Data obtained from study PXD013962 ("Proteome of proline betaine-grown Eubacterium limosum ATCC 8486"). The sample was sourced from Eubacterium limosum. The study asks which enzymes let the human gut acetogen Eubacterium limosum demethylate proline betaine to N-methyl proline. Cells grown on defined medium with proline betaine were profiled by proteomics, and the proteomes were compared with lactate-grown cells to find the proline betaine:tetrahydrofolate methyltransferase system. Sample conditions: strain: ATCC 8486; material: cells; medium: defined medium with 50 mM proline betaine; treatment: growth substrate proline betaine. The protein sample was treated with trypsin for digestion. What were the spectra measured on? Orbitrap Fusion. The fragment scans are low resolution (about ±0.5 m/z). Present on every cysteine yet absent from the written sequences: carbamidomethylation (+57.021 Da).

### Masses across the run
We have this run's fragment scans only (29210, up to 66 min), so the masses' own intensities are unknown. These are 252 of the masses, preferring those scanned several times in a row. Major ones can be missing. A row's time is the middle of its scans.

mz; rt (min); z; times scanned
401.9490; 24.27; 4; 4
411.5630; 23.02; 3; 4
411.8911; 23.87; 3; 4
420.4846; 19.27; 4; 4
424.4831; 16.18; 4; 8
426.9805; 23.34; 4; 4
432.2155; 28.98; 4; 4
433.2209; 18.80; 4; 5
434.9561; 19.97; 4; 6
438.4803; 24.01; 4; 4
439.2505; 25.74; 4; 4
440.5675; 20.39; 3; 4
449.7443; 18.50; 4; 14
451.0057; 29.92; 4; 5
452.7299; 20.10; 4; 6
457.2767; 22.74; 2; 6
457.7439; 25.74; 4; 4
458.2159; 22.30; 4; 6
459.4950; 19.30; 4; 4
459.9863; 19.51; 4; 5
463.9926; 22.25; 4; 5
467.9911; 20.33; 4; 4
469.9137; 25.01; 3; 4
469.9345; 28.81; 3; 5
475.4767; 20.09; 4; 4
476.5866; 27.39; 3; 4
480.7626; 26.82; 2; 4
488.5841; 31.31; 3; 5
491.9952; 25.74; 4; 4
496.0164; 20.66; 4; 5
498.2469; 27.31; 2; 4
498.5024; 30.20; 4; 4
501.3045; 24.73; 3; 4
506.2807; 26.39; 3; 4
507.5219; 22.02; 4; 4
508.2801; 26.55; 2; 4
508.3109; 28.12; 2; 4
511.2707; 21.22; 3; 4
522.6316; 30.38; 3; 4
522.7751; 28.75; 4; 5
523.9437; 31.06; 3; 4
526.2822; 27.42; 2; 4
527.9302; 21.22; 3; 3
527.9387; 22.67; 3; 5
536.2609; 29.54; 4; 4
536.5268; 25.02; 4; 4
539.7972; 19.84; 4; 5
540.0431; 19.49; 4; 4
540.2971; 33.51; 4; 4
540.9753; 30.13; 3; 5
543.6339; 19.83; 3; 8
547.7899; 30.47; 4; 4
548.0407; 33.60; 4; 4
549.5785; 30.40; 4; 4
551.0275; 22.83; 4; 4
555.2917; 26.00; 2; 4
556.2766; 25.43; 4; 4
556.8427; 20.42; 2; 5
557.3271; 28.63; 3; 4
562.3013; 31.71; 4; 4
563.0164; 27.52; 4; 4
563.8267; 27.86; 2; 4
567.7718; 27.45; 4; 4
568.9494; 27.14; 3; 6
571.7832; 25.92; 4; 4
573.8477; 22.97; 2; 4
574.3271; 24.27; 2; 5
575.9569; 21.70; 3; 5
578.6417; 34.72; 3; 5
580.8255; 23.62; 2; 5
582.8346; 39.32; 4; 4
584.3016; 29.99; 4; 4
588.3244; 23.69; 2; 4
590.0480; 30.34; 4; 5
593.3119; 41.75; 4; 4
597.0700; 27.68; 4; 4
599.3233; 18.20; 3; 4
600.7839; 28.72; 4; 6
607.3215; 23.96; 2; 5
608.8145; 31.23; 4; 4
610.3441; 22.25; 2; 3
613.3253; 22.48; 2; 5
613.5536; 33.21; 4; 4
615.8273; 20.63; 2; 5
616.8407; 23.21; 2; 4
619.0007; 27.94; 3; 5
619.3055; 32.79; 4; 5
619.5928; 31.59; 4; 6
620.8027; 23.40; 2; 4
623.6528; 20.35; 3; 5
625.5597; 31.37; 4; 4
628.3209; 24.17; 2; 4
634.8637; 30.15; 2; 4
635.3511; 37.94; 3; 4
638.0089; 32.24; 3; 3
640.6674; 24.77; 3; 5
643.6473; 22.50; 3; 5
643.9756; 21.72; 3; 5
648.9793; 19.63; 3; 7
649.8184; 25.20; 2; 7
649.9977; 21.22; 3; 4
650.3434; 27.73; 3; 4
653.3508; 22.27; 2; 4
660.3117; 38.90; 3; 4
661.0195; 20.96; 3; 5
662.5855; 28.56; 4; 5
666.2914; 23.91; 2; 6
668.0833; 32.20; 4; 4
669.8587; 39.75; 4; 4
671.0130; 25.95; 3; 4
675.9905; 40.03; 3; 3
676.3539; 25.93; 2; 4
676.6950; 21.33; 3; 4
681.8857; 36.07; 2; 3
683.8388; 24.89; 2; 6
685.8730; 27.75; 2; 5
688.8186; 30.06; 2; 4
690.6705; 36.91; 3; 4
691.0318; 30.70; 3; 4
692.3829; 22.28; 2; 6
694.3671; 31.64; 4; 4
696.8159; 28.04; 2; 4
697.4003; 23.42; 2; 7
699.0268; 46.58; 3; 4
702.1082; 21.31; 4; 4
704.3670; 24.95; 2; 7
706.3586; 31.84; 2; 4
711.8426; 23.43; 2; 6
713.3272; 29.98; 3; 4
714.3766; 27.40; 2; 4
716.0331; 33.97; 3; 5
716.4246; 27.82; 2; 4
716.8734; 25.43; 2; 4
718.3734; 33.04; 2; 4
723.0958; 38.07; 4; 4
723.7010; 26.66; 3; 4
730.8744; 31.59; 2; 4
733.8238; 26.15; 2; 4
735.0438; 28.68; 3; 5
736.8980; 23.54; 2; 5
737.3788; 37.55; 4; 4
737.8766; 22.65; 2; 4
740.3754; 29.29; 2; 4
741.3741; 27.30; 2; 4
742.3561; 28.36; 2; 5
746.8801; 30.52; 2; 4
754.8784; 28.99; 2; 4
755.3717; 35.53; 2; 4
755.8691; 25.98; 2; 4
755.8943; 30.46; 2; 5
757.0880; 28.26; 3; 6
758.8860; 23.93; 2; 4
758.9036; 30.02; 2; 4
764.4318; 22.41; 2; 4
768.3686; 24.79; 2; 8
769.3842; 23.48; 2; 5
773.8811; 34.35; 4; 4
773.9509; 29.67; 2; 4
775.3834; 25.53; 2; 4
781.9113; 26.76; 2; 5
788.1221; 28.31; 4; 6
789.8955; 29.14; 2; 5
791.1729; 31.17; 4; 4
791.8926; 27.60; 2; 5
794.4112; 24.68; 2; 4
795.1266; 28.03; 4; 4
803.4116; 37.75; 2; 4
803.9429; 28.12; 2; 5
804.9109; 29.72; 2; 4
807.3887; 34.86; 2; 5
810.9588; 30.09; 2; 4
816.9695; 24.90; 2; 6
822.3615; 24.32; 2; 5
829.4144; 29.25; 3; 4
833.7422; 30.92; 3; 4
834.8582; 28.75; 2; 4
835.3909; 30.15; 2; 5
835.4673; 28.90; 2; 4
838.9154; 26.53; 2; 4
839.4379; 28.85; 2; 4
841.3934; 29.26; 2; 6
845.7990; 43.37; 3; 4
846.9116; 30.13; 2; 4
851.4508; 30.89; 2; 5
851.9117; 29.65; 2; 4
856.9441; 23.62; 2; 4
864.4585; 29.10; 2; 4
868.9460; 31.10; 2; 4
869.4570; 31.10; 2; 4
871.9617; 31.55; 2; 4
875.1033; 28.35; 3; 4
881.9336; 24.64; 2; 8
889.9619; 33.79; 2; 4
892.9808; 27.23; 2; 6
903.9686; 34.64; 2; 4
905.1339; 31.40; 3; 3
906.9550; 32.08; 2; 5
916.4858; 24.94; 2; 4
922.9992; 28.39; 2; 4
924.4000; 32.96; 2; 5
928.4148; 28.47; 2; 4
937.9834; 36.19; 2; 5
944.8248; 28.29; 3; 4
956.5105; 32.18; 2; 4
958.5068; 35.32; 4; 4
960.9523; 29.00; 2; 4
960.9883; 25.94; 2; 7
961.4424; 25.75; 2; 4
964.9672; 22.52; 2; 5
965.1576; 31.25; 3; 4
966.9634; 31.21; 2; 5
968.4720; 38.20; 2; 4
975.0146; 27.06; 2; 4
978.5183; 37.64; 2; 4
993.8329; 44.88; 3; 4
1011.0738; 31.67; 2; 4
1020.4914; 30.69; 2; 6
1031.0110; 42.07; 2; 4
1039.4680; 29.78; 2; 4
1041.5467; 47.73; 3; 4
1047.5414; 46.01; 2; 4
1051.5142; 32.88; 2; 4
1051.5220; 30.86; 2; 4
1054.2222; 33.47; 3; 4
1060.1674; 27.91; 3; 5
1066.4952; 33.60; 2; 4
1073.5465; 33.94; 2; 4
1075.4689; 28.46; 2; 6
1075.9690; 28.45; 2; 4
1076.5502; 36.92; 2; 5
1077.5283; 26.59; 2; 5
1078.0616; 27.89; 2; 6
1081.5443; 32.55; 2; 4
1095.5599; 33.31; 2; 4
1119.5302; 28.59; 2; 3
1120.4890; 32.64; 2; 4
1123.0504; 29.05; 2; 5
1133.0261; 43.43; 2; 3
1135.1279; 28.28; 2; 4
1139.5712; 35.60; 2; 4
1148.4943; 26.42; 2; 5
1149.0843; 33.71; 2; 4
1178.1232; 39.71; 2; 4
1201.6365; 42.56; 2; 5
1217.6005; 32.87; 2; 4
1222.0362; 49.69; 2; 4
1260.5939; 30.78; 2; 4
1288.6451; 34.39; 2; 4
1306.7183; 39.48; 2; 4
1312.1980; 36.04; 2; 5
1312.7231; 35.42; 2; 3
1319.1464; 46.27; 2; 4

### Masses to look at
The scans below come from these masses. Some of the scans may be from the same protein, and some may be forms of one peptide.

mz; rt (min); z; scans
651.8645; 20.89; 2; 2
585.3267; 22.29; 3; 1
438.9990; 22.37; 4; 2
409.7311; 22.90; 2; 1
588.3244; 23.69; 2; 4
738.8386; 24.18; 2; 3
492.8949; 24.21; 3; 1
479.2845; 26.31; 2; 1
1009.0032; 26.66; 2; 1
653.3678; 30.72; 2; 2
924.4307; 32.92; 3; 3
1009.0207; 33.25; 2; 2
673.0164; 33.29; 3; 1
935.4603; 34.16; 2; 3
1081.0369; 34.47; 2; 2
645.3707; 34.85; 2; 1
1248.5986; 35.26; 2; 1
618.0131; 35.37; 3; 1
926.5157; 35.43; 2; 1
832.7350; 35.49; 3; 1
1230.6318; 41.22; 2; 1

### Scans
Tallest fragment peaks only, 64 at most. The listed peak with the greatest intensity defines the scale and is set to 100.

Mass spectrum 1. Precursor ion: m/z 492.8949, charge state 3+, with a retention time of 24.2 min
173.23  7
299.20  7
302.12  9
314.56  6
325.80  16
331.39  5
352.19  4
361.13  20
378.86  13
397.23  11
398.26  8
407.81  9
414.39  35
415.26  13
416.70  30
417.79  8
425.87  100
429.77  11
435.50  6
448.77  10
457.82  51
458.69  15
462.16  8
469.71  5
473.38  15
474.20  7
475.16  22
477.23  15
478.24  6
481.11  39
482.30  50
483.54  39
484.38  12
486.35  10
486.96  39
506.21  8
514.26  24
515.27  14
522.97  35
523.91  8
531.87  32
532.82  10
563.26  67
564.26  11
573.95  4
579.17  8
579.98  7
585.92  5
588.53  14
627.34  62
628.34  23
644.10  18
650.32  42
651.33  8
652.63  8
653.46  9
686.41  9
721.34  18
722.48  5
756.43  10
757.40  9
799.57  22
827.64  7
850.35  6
Annotation:
* 506.21 = y4
* 563.26 = y5 +G
* 650.32 = y6 +S
* 325.80 = y6^2
* 721.34 = y7 +A
* 361.13 = y7^2
* 850.35 = y8 +E
* 425.87 = y8^2
* 482.30 = y9^2 +I
* 531.87 = y10^2 +V
* 588.53 = y11^2 +I
* 302.12 = b3 +GDE
* 514.26 = b5 +IV
* 627.34 = b6 +I
* 756.43 = b7 +E
* 378.86 = b7^2
* 414.39 = b8^2 +A
* 457.82 = b9^2 +S
* 352.19 = y7-H2O^2
* 416.70 = y8-H2O^2
* 473.38 = y9-H2O^2
* 397.23 = b4-H2O
* 448.77 = b9-H2O^2
* 477.23 = b10-H2O^2
* 564.26 = y5 M+1
* 628.34 = b6 M+1
* 651.33 = y6 M+1
* 722.48 = y7 M+1
Best hit: GDEIVIEASGDDEK (99%)

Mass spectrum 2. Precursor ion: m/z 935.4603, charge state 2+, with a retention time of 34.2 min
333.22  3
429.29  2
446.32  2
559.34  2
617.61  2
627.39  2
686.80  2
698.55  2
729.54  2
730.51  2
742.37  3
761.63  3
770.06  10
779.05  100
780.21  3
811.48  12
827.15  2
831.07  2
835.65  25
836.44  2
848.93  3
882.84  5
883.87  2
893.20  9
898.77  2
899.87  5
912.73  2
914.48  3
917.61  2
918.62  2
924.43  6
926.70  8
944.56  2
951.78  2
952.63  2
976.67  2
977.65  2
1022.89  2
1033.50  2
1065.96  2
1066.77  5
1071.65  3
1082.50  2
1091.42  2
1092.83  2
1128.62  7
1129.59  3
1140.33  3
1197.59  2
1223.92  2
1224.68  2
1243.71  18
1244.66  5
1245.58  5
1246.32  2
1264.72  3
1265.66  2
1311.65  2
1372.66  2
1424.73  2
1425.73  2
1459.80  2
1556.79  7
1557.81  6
Annotation:
* 333.22 = y3 +ADK
* 761.63 = y7
* 924.43 = y8 +Y
* 1071.65 = y9 +F
* 1128.62 = y10 +G
* 1243.71 = y11 +N(deam)
* 1372.66 = y12 +E
* 1459.80 = y13 +S
* 1556.79 = y14 +P
* 779.05 = y14^2
* 835.65 = y15^2 +L
* 742.37 = b7
* 1311.65 = b12
* 1424.73 = b13 +I
* 429.29 = y4-NH3
* 770.06 = y14-H2O^2
* 918.62 = a9
* 926.70 = p-H2O^2
* 1129.59 = y10 M+1
* 1244.66 = y11 M+1
* 1557.81 = y14 M+1
Best hit: LSLPSEN(deam)GFYSDIIADK (99%)

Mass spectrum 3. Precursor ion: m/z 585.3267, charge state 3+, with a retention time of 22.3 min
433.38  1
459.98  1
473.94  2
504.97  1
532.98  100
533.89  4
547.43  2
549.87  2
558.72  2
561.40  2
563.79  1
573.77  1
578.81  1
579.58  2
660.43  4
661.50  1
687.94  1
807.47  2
Annotation:
* 660.43 = y6
* 547.43 = b11^2
* 661.50 = y6 M+1
Best hit: AGLHAKPASLFVQTANK picked at isotope +1 (85%)

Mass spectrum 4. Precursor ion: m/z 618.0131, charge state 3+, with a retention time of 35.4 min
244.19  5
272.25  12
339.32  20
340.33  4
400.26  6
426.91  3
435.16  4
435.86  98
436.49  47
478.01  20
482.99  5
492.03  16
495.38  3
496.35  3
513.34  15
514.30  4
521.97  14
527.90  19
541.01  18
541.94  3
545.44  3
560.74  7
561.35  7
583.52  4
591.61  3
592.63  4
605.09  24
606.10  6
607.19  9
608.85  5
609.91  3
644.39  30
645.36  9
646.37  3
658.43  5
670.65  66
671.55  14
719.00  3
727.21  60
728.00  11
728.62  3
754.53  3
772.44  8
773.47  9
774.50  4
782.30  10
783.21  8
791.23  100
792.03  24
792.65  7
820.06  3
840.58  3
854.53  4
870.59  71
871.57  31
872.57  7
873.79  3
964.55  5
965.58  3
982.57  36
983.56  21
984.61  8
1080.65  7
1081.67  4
Annotation:
* 545.44 = y5
* 658.43 = y6 +L
* 773.47 = y7 +D
* 870.59 = y8 +P
* 435.86 = y8^2
* 1080.65 = y10 +PI
* 541.01 = y10^2
* 605.09 = y11^2 +K
* 670.65 = y12^2 +M
* 727.21 = y13^2 +L
* 791.23 = y14^2 +Q
* 527.90 = y14^3
* 840.58 = y15^2 +V
* 272.25 = b3 +DGV
* 400.26 = b4 +Q
* 513.34 = b5 +L
* 644.39 = b6 +M
* 772.44 = b7 +K
* 982.57 = b9 +PI
* 492.03 = b9^2
* 495.38 = b5-H2O
* 496.35 = b5-NH3
* 754.53 = b7-H2O
* 964.55 = b9-H2O
* 244.19 = a3
* 514.30 = b5 M+1
* 645.36 = b6 M+1
* 774.50 = y7 M+1
* 871.57 = y8 M+1
* 1081.67 = y10 M+1
Best hit: DGVQLMKPIPDLDGLLK (99%)

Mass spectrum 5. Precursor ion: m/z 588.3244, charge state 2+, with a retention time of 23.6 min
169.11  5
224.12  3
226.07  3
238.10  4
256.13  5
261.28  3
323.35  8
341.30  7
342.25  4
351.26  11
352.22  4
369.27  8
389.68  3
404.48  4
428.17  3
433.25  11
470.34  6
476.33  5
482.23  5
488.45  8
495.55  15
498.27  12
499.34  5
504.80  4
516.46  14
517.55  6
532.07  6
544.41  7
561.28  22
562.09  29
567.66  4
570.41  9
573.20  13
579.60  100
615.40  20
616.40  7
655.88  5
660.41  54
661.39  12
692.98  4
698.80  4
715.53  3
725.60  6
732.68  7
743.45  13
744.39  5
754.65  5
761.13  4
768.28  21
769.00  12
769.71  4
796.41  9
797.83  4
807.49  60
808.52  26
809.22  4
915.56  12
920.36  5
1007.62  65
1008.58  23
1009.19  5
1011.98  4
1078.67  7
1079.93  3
Annotation:
* 261.28 = y2 +NK
* 433.25 = y4 +TA
* 561.28 = y5 +Q
* 660.41 = y6 +V
* 807.49 = y7 +F
* 1007.62 = y9 +SL
* 1078.67 = y10 +A
* 169.11 = b2 +PA
* 256.13 = b3 +S
* 369.27 = b4 +L
* 516.46 = b5 +F
* 615.40 = b6 +V
* 743.45 = b7 +Q
* 915.56 = b9 +TA
* 544.41 = y5-NH3
* 495.55 = y9-H2O^2
* 238.10 = b3-H2O
* 351.26 = b4-H2O
* 498.27 = b5-H2O
* 341.30 = a4
* 579.60 = p-H2O^2
* 499.34 = b5-H2O M+1
* 517.55 = b5 M+1
* 616.40 = b6 M+1
* 661.39 = y6 M+1
* 744.39 = b7 M+1
* 808.52 = y7 M+1
* 1008.58 = y9 M+1
Best hit: PASLFVQTANK (99%)

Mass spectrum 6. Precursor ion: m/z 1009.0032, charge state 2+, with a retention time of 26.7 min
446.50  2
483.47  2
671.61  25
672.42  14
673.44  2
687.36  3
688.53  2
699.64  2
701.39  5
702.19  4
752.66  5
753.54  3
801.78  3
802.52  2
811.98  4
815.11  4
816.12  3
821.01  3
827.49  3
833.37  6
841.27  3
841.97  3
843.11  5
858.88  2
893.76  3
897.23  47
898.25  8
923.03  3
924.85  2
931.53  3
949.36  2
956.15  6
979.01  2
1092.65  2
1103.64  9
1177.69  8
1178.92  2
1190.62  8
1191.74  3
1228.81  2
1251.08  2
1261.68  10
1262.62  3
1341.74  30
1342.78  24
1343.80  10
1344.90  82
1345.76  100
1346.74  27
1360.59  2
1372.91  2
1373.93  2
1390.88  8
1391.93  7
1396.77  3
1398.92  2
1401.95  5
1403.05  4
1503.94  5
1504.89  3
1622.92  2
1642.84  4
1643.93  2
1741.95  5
Against scan 1, the neutral mass is about 540.33 Da heavier. Moved by the same mass, divided by the ion's charge: scan 1's y5 to 1103.64 (y10 here), y6 to 1190.62 (y11 here), y7 to 1261.68 (y12 here), y8 to 1390.88 (y13 here), y9^2 to 752.66 (y14^2 here).
Annotation:
* 931.53 = y8
* 1103.64 = y10 +GD
* 1190.62 = y11 +S
* 1261.68 = y12 +A
* 1390.88 = y13 +E
* 1503.94 = y14 +I
* 752.66 = y14^2
* 923.03 = y17^2 +EIV
* 827.49 = b8
* 1642.84 = b16
* 1741.95 = b17 +V
* 1191.74 = y11 M+1
* 1262.62 = y12 M+1
* 1391.93 = y13 M+1
* 1504.89 = y14 M+1
* 1643.93 = b16 M+1
Best hit: GDEIVIEASGDDEKLAVEK (90%)

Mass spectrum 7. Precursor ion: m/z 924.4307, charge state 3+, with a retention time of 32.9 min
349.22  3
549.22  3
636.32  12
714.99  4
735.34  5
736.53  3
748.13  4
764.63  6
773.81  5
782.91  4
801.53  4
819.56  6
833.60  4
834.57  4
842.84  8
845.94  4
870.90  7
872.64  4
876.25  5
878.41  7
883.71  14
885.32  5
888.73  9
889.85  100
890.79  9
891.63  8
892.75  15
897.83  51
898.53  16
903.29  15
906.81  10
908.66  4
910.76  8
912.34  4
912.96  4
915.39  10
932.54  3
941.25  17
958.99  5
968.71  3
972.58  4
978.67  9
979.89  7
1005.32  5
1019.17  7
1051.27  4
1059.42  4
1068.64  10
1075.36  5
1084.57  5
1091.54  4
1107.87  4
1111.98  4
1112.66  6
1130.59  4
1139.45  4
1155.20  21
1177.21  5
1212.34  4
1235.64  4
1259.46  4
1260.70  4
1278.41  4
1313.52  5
Annotation: nothing assigned
Best hit: no peptide assigned

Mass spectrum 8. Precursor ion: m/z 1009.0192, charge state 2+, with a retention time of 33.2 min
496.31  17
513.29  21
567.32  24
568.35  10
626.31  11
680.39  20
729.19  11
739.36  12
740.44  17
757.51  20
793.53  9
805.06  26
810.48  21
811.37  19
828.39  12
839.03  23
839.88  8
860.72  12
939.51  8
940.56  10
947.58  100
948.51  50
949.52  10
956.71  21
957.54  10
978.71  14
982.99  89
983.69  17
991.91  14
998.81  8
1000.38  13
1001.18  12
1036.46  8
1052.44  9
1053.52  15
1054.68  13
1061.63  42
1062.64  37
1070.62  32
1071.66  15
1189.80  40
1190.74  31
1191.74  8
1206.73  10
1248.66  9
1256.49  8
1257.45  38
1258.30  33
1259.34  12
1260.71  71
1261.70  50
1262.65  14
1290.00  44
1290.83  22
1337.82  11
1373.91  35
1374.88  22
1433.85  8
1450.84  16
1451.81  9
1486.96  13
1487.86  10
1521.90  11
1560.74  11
Annotation:
* 496.31 = y4
* 567.32 = y5 +A
* 680.39 = y6 +I
* 793.53 = y7 +L
* 947.58 = y9 +PG
* 1061.63 = y10 +N
* 1189.80 = y11 +Q
* 1260.71 = y12 +A
* 1373.91 = y13 +L
* 1486.96 = y14 +L
* 757.51 = b7
* 828.39 = b8 +A
* 956.71 = b9 +Q
* 1070.62 = b10 +N
* 1337.82 = b13 +PGL
* 1450.84 = b14 +I
* 1521.90 = b15 +A
* 513.29 = b5-H2O
* 626.31 = b6-H2O
* 739.36 = b7-H2O
* 740.44 = b7-NH3
* 810.48 = b8-H2O
* 939.51 = b9-NH3
* 1052.44 = b10-H2O
* 1053.52 = b10-NH3
* 1206.73 = b12-H2O
* 1433.85 = b14-NH3
* 1000.38 = p-H2O^2
* 568.35 = y5 M+1
* 948.51 = y9 M+1
* 957.54 = b9 M+1
* 1071.66 = b10 M+1
* 1190.74 = y11 M+1
* 1261.70 = y12 M+1
* 1374.88 = y13 M+1
* 1451.81 = b14 M+1
* 1487.86 = y14 M+1
Best hit: EESNALLAQNPGLIASFSR (99%)

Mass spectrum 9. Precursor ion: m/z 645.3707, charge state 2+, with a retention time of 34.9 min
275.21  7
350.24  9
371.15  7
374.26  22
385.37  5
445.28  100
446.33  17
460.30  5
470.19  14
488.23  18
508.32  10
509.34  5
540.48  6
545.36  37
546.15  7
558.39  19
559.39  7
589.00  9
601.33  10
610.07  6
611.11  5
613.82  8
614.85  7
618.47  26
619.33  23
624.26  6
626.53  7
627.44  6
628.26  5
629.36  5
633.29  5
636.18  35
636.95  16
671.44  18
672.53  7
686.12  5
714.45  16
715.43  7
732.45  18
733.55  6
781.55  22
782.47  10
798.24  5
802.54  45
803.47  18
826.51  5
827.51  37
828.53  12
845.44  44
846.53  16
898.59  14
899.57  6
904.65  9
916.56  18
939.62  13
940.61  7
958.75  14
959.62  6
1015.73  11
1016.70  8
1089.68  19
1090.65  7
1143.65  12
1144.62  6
Annotation:
* 275.21 = y2 +QK
* 374.26 = y3 +V
* 445.28 = y4 +A
* 558.39 = y5 +L
* 671.44 = y6 +I
* 802.54 = y7 +M
* 958.75 = y9 +GV
* 1089.68 = y10 +M
* 545.36 = y10^2
* 488.23 = b5
* 619.33 = b6 +M
* 732.45 = b7 +I
* 845.44 = b8 +L
* 916.56 = b9 +A
* 1015.73 = b10 +V
* 1143.65 = b11 +Q
* 371.15 = b4-H2O
* 470.19 = b5-H2O
* 601.33 = b6-H2O
* 714.45 = b7-H2O
* 827.51 = b8-H2O
* 898.59 = b9-H2O
* 460.30 = a5
* 636.18 = p-H2O^2
* 446.33 = y4 M+1
* 559.39 = y5 M+1
* 672.53 = y6 M+1
* 733.55 = b7 M+1
* 803.47 = y7 M+1
* 828.53 = b8-H2O M+1
* 846.53 = b8 M+1
* 899.57 = b9-H2O M+1
* 959.62 = y9 M+1
* 1016.70 = b10 M+1
* 1090.65 = y10 M+1
* 1144.62 = b11 M+1
Best hit: SIMGVMILAVQK (99%)

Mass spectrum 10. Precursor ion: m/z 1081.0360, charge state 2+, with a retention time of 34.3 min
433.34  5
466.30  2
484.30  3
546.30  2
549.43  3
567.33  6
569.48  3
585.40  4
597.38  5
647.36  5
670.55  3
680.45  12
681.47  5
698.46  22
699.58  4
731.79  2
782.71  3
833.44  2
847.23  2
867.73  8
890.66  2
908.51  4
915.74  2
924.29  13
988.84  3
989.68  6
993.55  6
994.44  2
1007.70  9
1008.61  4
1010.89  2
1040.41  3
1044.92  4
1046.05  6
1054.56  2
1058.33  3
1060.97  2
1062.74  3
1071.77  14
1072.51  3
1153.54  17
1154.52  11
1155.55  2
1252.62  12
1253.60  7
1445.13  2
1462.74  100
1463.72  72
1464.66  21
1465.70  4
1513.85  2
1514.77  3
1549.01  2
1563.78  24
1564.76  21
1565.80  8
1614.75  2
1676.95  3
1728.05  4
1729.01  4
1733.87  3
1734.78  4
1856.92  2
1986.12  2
Annotation:
* 433.34 = y3 +EER
* 546.30 = y4 +L
* 647.36 = y5 +T
* 833.44 = y7 +GE
* 993.55 = y8 +C
* 1153.54 = y9 +C
* 1252.62 = y10 +V
* 1462.74 = y12 +PI
* 1563.78 = y13 +T
* 1676.95 = y14 +L
* 1733.87 = y15 +G
* 867.73 = y15^2
* 924.29 = y16^2 +L
* 484.30 = b5
* 597.38 = b6 +L
* 698.46 = b7 +T
* 908.51 = b9 +PI
* 1007.70 = b10 +V
* 1513.85 = b14
* 1614.75 = b15 +T
* 1728.05 = b16 +L
* 1856.92 = b17 +E
* 1986.12 = b18 +E
* 466.30 = b5-H2O
* 680.45 = b7-H2O
* 890.66 = b9-H2O
* 989.68 = b10-H2O
* 569.48 = a6
* 670.55 = a7
* 1071.77 = p-H2O^2
* 699.58 = b7 M+1
* 994.44 = y8 M+1
* 1008.61 = b10 M+1
* 1154.52 = y9 M+1
* 1253.60 = y10 M+1
* 1463.72 = y12 M+1
* 1564.76 = y13 M+1
* 1729.01 = b16 M+1
* 1734.78 = y15 M+1
Best hit: ALELGLTPIVCCGETLEER picked at isotope +1 (90%)

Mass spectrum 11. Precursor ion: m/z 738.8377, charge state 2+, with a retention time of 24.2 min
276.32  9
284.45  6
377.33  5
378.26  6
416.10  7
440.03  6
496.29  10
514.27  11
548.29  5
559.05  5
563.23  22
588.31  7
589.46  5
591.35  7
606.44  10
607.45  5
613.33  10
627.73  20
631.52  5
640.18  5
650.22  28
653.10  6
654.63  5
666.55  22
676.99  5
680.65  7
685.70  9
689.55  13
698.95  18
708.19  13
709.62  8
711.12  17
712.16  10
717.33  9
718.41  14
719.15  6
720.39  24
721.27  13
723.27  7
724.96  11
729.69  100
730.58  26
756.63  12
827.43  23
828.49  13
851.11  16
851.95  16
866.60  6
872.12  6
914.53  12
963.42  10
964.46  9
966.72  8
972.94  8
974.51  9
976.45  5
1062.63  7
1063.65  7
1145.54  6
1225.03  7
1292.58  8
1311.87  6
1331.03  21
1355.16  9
The same neutral mass as scan 1, at another charge and at about the same time. Recurring here: scan 1's b5, b7, y5, y6 and y11^2.
Annotation:
* 276.32 = y2 +EK
* 563.23 = y5 +GDD
* 650.22 = y6 +S
* 963.42 = y9 +IEA
* 1062.63 = y10 +V
* 588.31 = y11^2 +I
* 653.10 = y12^2 +E
* 514.27 = b5
* 756.63 = b7 +IE
* 827.43 = b8 +A
* 914.53 = b9 +S
* 496.29 = b5-H2O
* 729.69 = p-H2O^2
* 828.49 = b8 M+1
Best hit: GDEIVIEASGDDEK (99%)

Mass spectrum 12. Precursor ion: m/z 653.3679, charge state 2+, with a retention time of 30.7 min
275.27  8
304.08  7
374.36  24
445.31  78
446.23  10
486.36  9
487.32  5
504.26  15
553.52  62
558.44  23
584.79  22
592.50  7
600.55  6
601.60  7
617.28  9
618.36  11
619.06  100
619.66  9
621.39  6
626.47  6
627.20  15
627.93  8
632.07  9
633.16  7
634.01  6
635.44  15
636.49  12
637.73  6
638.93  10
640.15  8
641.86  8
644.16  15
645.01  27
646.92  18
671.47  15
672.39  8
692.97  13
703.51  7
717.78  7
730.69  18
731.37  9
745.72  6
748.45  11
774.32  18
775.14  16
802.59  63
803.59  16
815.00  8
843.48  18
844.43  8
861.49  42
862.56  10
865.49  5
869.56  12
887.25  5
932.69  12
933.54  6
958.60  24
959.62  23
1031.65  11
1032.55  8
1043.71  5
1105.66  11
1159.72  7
Relative to scan 9, this peptide measures about 15.99 Da heavier. Shared peaks include scan 9's y2, y3, y4, y5, y6, y7 and y9. Moved by the same mass: scan 9's b5 to 504.26, b6 to 635.44, b7 to 748.45, b8 to 861.49, b9 to 932.69.
Annotation:
* 275.27 = y2 +QK
* 374.36 = y3 +V
* 445.31 = y4 +A
* 558.44 = y5 +L
* 671.47 = y6 +I
* 802.59 = y7 +M
* 958.60 = y9 +GV
* 1105.66 = y10 +M(ox)
* 553.52 = y10^2
* 504.26 = b5
* 635.44 = b6 +M
* 748.45 = b7 +I
* 861.49 = b8 +L
* 932.69 = b9 +A
* 1031.65 = b10 +V
* 1159.72 = b11 +Q
* 486.36 = b5-H2O
* 617.28 = b6-H2O
* 843.48 = b8-H2O
* 446.23 = y4 M+1
* 672.39 = y6 M+1
* 803.59 = y7 M+1
* 844.43 = b8-H2O M+1
* 862.56 = b8 M+1
* 933.54 = b9 M+1
* 1032.55 = b10 M+1
Best hit: SIM(ox)GVMILAVQK (99%)

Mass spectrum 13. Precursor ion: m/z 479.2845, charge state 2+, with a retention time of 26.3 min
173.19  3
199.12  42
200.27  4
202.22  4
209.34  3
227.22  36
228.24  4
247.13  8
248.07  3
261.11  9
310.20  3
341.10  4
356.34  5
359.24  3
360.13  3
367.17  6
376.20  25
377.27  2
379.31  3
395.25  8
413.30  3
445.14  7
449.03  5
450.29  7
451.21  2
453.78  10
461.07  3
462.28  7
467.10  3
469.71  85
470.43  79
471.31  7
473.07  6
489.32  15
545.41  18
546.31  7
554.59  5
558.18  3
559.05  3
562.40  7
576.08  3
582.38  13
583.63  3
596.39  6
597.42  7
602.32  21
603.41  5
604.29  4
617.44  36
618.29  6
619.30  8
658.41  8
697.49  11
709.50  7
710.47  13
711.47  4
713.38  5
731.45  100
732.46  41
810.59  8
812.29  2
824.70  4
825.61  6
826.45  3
Annotation:
* 261.11 = y2 +NK
* 376.20 = y3 +N(deam)
* 489.32 = y4 +I
* 602.32 = y5 +L
* 731.45 = y6 +E
* 227.22 = b2 +LI
* 356.34 = b3 +E
* 582.38 = b5 +LI
* 697.49 = b6 +N(deam)
* 359.24 = y3-NH3
* 713.38 = y6-H2O
* 199.12 = a2
* 470.43 = p-H2O^2
* 377.27 = y3 M+1
* 603.41 = y5 M+1
* 732.46 = y6 M+1
Best hit: LIELIN(deam)NK (95%)

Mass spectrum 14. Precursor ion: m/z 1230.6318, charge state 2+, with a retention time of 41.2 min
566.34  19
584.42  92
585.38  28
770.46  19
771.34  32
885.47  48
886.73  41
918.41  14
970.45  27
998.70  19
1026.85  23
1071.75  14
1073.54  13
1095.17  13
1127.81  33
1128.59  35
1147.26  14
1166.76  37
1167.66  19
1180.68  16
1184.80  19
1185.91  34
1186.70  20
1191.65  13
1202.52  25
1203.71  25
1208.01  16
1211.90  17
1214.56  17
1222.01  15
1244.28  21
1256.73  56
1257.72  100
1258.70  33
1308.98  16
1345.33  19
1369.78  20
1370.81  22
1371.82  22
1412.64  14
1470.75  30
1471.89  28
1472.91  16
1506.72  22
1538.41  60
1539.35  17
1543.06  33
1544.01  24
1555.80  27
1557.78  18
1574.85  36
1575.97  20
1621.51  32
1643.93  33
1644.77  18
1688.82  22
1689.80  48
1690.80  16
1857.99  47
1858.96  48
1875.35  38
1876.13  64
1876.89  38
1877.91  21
Annotation: nothing assigned
Best hit: no reliable match

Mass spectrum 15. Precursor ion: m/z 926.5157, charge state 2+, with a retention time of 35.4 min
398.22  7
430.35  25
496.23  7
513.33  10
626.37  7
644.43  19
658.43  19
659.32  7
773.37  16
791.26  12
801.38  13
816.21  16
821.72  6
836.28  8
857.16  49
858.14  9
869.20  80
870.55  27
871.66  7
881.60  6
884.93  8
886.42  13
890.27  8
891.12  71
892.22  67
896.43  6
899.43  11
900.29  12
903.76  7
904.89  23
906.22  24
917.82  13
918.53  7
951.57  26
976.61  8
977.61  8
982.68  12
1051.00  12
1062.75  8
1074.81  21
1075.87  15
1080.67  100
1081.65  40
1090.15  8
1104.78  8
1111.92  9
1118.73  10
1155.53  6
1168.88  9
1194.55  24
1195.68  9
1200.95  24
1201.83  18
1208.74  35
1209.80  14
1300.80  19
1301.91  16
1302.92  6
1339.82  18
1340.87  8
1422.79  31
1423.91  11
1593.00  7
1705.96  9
Same neutral mass as scan 4, at another charge and at about the same time. Recurring here: that scan's b5, b6, b9, y6, y7, y8, y10 and y14^2.
Annotation:
* 430.35 = y4
* 658.43 = y6 +LD
* 773.37 = y7 +D
* 870.55 = y8 +P
* 1080.67 = y10 +PI
* 1208.74 = y11 +K
* 1339.82 = y12 +M
* 791.26 = y14^2 +QL
* 869.20 = y16^2 +GV
* 513.33 = b5
* 644.43 = b6 +M
* 982.68 = b9 +KPI
* 1194.55 = b11 +PD
* 1422.79 = b13 +LD
* 1593.00 = b15 +GL
* 1705.96 = b16 +L
* 496.23 = b5-NH3
* 626.37 = b6-H2O
* 917.82 = p-H2O^2
* 659.32 = y6 M+1
* 871.66 = y8 M+1
* 1081.65 = y10 M+1
* 1195.68 = b11 M+1
* 1209.80 = y11 M+1
* 1340.87 = y12 M+1
* 1423.91 = b13 M+1
Best hit: DGVQLMKPIPDLDGLLK (99%)

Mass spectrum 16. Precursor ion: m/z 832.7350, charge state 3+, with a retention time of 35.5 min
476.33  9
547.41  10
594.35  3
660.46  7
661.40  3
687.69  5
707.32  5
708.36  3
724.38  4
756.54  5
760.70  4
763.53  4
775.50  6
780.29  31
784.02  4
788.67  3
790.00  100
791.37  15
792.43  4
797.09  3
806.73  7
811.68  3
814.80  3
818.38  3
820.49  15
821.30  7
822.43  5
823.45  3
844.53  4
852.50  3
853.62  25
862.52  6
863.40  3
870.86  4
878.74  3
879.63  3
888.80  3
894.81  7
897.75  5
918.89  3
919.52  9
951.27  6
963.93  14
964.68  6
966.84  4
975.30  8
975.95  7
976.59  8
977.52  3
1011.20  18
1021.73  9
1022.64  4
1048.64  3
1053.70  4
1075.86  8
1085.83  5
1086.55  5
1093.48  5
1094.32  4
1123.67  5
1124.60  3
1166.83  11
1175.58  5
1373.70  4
Annotation:
* 476.33 = y4
* 547.41 = y5 +A
* 660.46 = y6 +L
* 791.37 = y7 +M
* 862.52 = y8 +A
* 976.59 = y9 +N
* 1123.67 = y10 +F
* 763.53 = y14^2
* 963.93 = y18^2
* 1048.64 = y20^2 +GL
* 756.54 = b8
* 1373.70 = b14
* 853.62 = b17^2 +FNA
* 1175.58 = b23^2
* 1166.83 = b23-H2O^2
* 1011.20 = b20^2 or y19-H2O^2
* 661.40 = y6 M+1
* 792.43 = y7 M+1
* 863.40 = y8 M+1
* 977.52 = y9 M+1
* 1124.60 = y10 M+1
Best hit: ALSEGLNASQSDAEFNAMLAESIK (90%)

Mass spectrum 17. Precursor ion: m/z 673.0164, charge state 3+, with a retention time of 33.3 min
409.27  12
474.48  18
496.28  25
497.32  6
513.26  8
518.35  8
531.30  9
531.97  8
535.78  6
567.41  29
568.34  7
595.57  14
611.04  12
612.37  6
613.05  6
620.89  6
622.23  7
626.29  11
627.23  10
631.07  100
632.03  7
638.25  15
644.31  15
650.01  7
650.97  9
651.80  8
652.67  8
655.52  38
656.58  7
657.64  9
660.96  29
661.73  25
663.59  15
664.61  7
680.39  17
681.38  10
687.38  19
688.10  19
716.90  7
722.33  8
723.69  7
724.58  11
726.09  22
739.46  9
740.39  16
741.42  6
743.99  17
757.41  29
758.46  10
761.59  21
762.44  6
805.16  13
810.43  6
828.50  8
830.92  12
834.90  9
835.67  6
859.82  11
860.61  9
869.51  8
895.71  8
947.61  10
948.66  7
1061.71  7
The same neutral mass as scan 8, at another charge and at about the same time. Shared peaks include that scan's b7, b8, y4, y5, y6, y9 and y10.
Annotation:
* 409.27 = y3 +FSR
* 496.28 = y4 +S
* 567.41 = y5 +A
* 680.39 = y6 +I
* 947.61 = y9 +PGL
* 474.48 = y9^2
* 1061.71 = y10 +N
* 595.57 = y11^2 +Q
* 631.07 = y12^2 +A
* 687.38 = y13^2 +L
* 743.99 = y14^2 +L
* 644.31 = b6
* 757.41 = b7 +L
* 828.50 = b8 +A
* 535.78 = b10^2 +QN
* 613.05 = b12^2 +PG
* 726.09 = b14^2 +LI
* 761.59 = b15^2 +A
* 805.16 = b16^2 +S
* 513.26 = b5-H2O
* 626.29 = b6-H2O
* 740.39 = b7-NH3
* 810.43 = b8-H2O
* 716.90 = b14-H2O^2
* 869.51 = b17-H2O^2
* 531.30 = b5 or y10^2
* 497.32 = y4 M+1
* 568.34 = y5 M+1
* 681.38 = y6 M+1
* 741.42 = b7-NH3 M+1
* 758.46 = b7 M+1
* 948.66 = y9 M+1
Best hit: EESNALLAQNPGLIASFSR (99%)

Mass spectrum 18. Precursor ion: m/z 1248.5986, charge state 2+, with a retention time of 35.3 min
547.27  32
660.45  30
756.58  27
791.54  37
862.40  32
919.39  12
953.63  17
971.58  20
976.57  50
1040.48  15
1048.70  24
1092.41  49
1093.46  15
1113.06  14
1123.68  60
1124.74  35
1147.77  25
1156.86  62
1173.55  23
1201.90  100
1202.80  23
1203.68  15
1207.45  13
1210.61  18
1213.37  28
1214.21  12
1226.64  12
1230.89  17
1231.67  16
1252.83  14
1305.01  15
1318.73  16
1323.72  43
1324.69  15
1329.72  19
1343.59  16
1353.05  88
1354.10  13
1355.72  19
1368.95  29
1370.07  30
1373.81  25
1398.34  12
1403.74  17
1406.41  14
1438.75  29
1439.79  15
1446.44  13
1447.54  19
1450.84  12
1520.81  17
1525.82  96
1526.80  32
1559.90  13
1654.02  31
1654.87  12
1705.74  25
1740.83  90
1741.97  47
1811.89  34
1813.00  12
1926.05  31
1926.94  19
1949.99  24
Same neutral mass as scan 16, at another charge and at about the same time. Recurring here: that scan's b14, y5, y6, y7, y8, y9, y10 and y20^2.
Annotation:
* 547.27 = y5
* 660.45 = y6 +L
* 791.54 = y7 +M
* 862.40 = y8 +A
* 976.57 = y9 +N
* 1123.68 = y10 +F
* 1323.72 = y12 +AE
* 1438.75 = y13 +D
* 1525.82 = y14 +S
* 1654.02 = y15 +Q
* 1740.83 = y16 +S
* 1811.89 = y17 +A
* 1926.05 = y18 +N
* 1048.70 = y20^2 +GL
* 1113.06 = y21^2 +E
* 1156.86 = y22^2 +S
* 1213.37 = y23^2 +L
* 756.58 = b8
* 971.58 = b10 +SQ
* 1173.55 = b12 +SD
* 1373.81 = b14 +AE
* 1520.81 = b15 +F
* 1705.74 = b17 +NA
* 1949.99 = b19 +ML
* 1147.77 = y22-H2O^2
* 953.63 = b10-H2O
* 1040.48 = b11-H2O
* 1226.64 = b13-H2O
* 1355.72 = b14-H2O
* 1124.74 = y10 M+1
* 1324.69 = y12 M+1
* 1439.79 = y13 M+1
* 1526.80 = y14 M+1
* 1654.87 = y15 M+1
* 1741.97 = y16 M+1
* 1813.00 = y17 M+1
* 1926.94 = y18 M+1
Best hit: ALSEGLNASQSDAEFNAMLAESIK (99%)

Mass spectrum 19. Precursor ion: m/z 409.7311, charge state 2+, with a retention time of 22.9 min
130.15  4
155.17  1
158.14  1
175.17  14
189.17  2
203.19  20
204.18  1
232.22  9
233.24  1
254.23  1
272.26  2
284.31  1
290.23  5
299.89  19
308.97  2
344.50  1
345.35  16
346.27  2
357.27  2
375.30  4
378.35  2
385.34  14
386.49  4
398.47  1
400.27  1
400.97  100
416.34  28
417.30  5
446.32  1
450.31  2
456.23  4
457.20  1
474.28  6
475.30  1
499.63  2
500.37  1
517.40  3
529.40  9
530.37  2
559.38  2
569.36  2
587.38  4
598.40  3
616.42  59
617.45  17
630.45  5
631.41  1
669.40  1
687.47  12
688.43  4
Annotation:
* 175.17 = y1 +R
* 232.22 = y2 +G
* 346.27 = y3 +N
* 474.28 = y4 +K
* 630.45 = y5 +R
* 345.35 = b3 +STR
* 587.38 = b5 +KN
* 569.36 = b5-H2O
* 616.42 = a6
* 400.97 = p-H2O^2
* 475.30 = y4 M+1
* 631.41 = y5 M+1
Best hit: STRKNGR (60%)

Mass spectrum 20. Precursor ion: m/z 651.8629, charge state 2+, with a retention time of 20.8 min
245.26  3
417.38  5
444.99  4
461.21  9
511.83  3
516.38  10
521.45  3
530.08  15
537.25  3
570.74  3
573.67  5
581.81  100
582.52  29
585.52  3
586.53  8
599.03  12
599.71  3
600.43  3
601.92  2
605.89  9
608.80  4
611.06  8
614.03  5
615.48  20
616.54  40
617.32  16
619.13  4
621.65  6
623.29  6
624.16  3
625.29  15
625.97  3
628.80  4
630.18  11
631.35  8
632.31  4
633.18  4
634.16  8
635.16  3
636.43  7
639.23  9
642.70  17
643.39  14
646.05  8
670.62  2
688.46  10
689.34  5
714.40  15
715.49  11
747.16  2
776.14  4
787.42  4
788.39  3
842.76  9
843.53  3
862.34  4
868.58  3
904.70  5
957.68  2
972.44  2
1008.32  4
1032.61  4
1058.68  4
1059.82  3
Annotation:
* 417.38 = y3 +QNR
* 516.38 = y4 +V
* 615.48 = y5 +V
* 714.40 = y6 +V
* 842.76 = y7 +K
* 957.68 = y8 +D
* 1058.68 = y9 +T
* 530.08 = y9^2
* 245.26 = b2 +MI
* 461.21 = b4 +TD
* 688.46 = b6 +KV
* 787.42 = b7 +V
* 868.58 = b8-H2O
* 642.70 = p-H2O^2
* 689.34 = b6 M+1
* 1059.82 = y9 M+1
Best hit: MITDKVVVQNR (99%)

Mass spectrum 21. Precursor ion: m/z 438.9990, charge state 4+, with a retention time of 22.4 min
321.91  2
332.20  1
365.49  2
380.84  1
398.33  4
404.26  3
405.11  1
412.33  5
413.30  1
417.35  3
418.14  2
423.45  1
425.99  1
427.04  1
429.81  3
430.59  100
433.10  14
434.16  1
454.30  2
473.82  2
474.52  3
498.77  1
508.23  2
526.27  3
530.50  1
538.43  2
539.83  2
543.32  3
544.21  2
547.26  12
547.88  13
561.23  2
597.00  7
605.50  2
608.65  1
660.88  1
Annotation:
* 433.10 = y4
* 404.26 = y7^2 +FVQ
* 417.35 = b9^2
* 473.82 = b10^2 +L
* 547.26 = b11^2 +F
* 597.00 = b12^2 +V
* 543.32 = y5-H2O
* 538.43 = b11-H2O^2
* 434.16 = y4 M+1
* 544.21 = y5-H2O M+1
Best hit: AGLHAKPASLFVQTANK (99%)

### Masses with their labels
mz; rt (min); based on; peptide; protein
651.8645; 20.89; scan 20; MITDKVVVQNR; HPr family phosphocarrier protein (A0A1H0I492)
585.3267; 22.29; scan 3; AGLHAKPASLFVQTANK picked at isotope +1; HPr family phosphocarrier protein (A0A1H0I492)
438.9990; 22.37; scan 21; AGLHAKPASLFVQTANK; HPr family phosphocarrier protein (A0A1H0I492)
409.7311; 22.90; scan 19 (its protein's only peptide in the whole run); STRKNGR (uncertain); Putative phosphatase YcdX (A0A6N3HDH7), if the peptide is right (rests on one peptide)
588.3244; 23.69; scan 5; PASLFVQTANK; HPr family phosphocarrier protein (A0A1H0I492)
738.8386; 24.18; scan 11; GDEIVIEASGDDEK; HPr family phosphocarrier protein (A0A1H0I492)
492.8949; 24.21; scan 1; GDEIVIEASGDDEK; HPr family phosphocarrier protein (A0A1H0I492)
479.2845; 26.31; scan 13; LIELIN(deam)NK; HPr family phosphocarrier protein (A0A1H0I492)
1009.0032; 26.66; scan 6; GDEIVIEASGDDEKLAVEK; HPr family phosphocarrier protein (A0A1H0I492)
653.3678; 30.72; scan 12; SIM(ox)GVMILAVQK; HPr family phosphocarrier protein (A0A1H0I492)
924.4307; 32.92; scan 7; unassigned; -
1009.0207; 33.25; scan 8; EESNALLAQNPGLIASFSR; fructose-bisphosphate aldolase (A0ABT5UKZ8)
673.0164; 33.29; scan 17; EESNALLAQNPGLIASFSR; fructose-bisphosphate aldolase (A0ABT5UKZ8)
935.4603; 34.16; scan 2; LSLPSEN(deam)GFYSDIIADK; fructose-bisphosphate aldolase (A0ABT5UKZ8)
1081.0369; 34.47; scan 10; ALELGLTPIVCCGETLEER picked at isotope +1; tpiA
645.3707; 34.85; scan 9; SIMGVMILAVQK; HPr family phosphocarrier protein (A0A1H0I492)
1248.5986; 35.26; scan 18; ALSEGLNASQSDAEFNAMLAESIK; fructose-bisphosphate aldolase (A0ABT5UKZ8)
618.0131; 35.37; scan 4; DGVQLMKPIPDLDGLLK; fructose-bisphosphate aldolase (A0ABT5UKZ8)
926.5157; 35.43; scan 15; DGVQLMKPIPDLDGLLK; fructose-bisphosphate aldolase (A0ABT5UKZ8)
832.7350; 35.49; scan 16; ALSEGLNASQSDAEFNAMLAESIK; fructose-bisphosphate aldolase (A0ABT5UKZ8)
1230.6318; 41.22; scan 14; unassigned; -

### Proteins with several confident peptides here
- Scans 1, 3, 5, 6, 9, 11, 12, 13, 20 and 21: 7 peptides of HPr family phosphocarrier protein (B2M23_14840, A0A1H0I492). These scans cover residues 1-28 and 46-84 of its 91 residues.
- Scans 2, 4, 8, 15, 16, 17 and 18: 4 peptides of fructose-bisphosphate aldolase (PTZ04_04910, A0ABT5UKZ8). These scans cover residues 112-128, 214-230 and 245-287 of its 295 residues.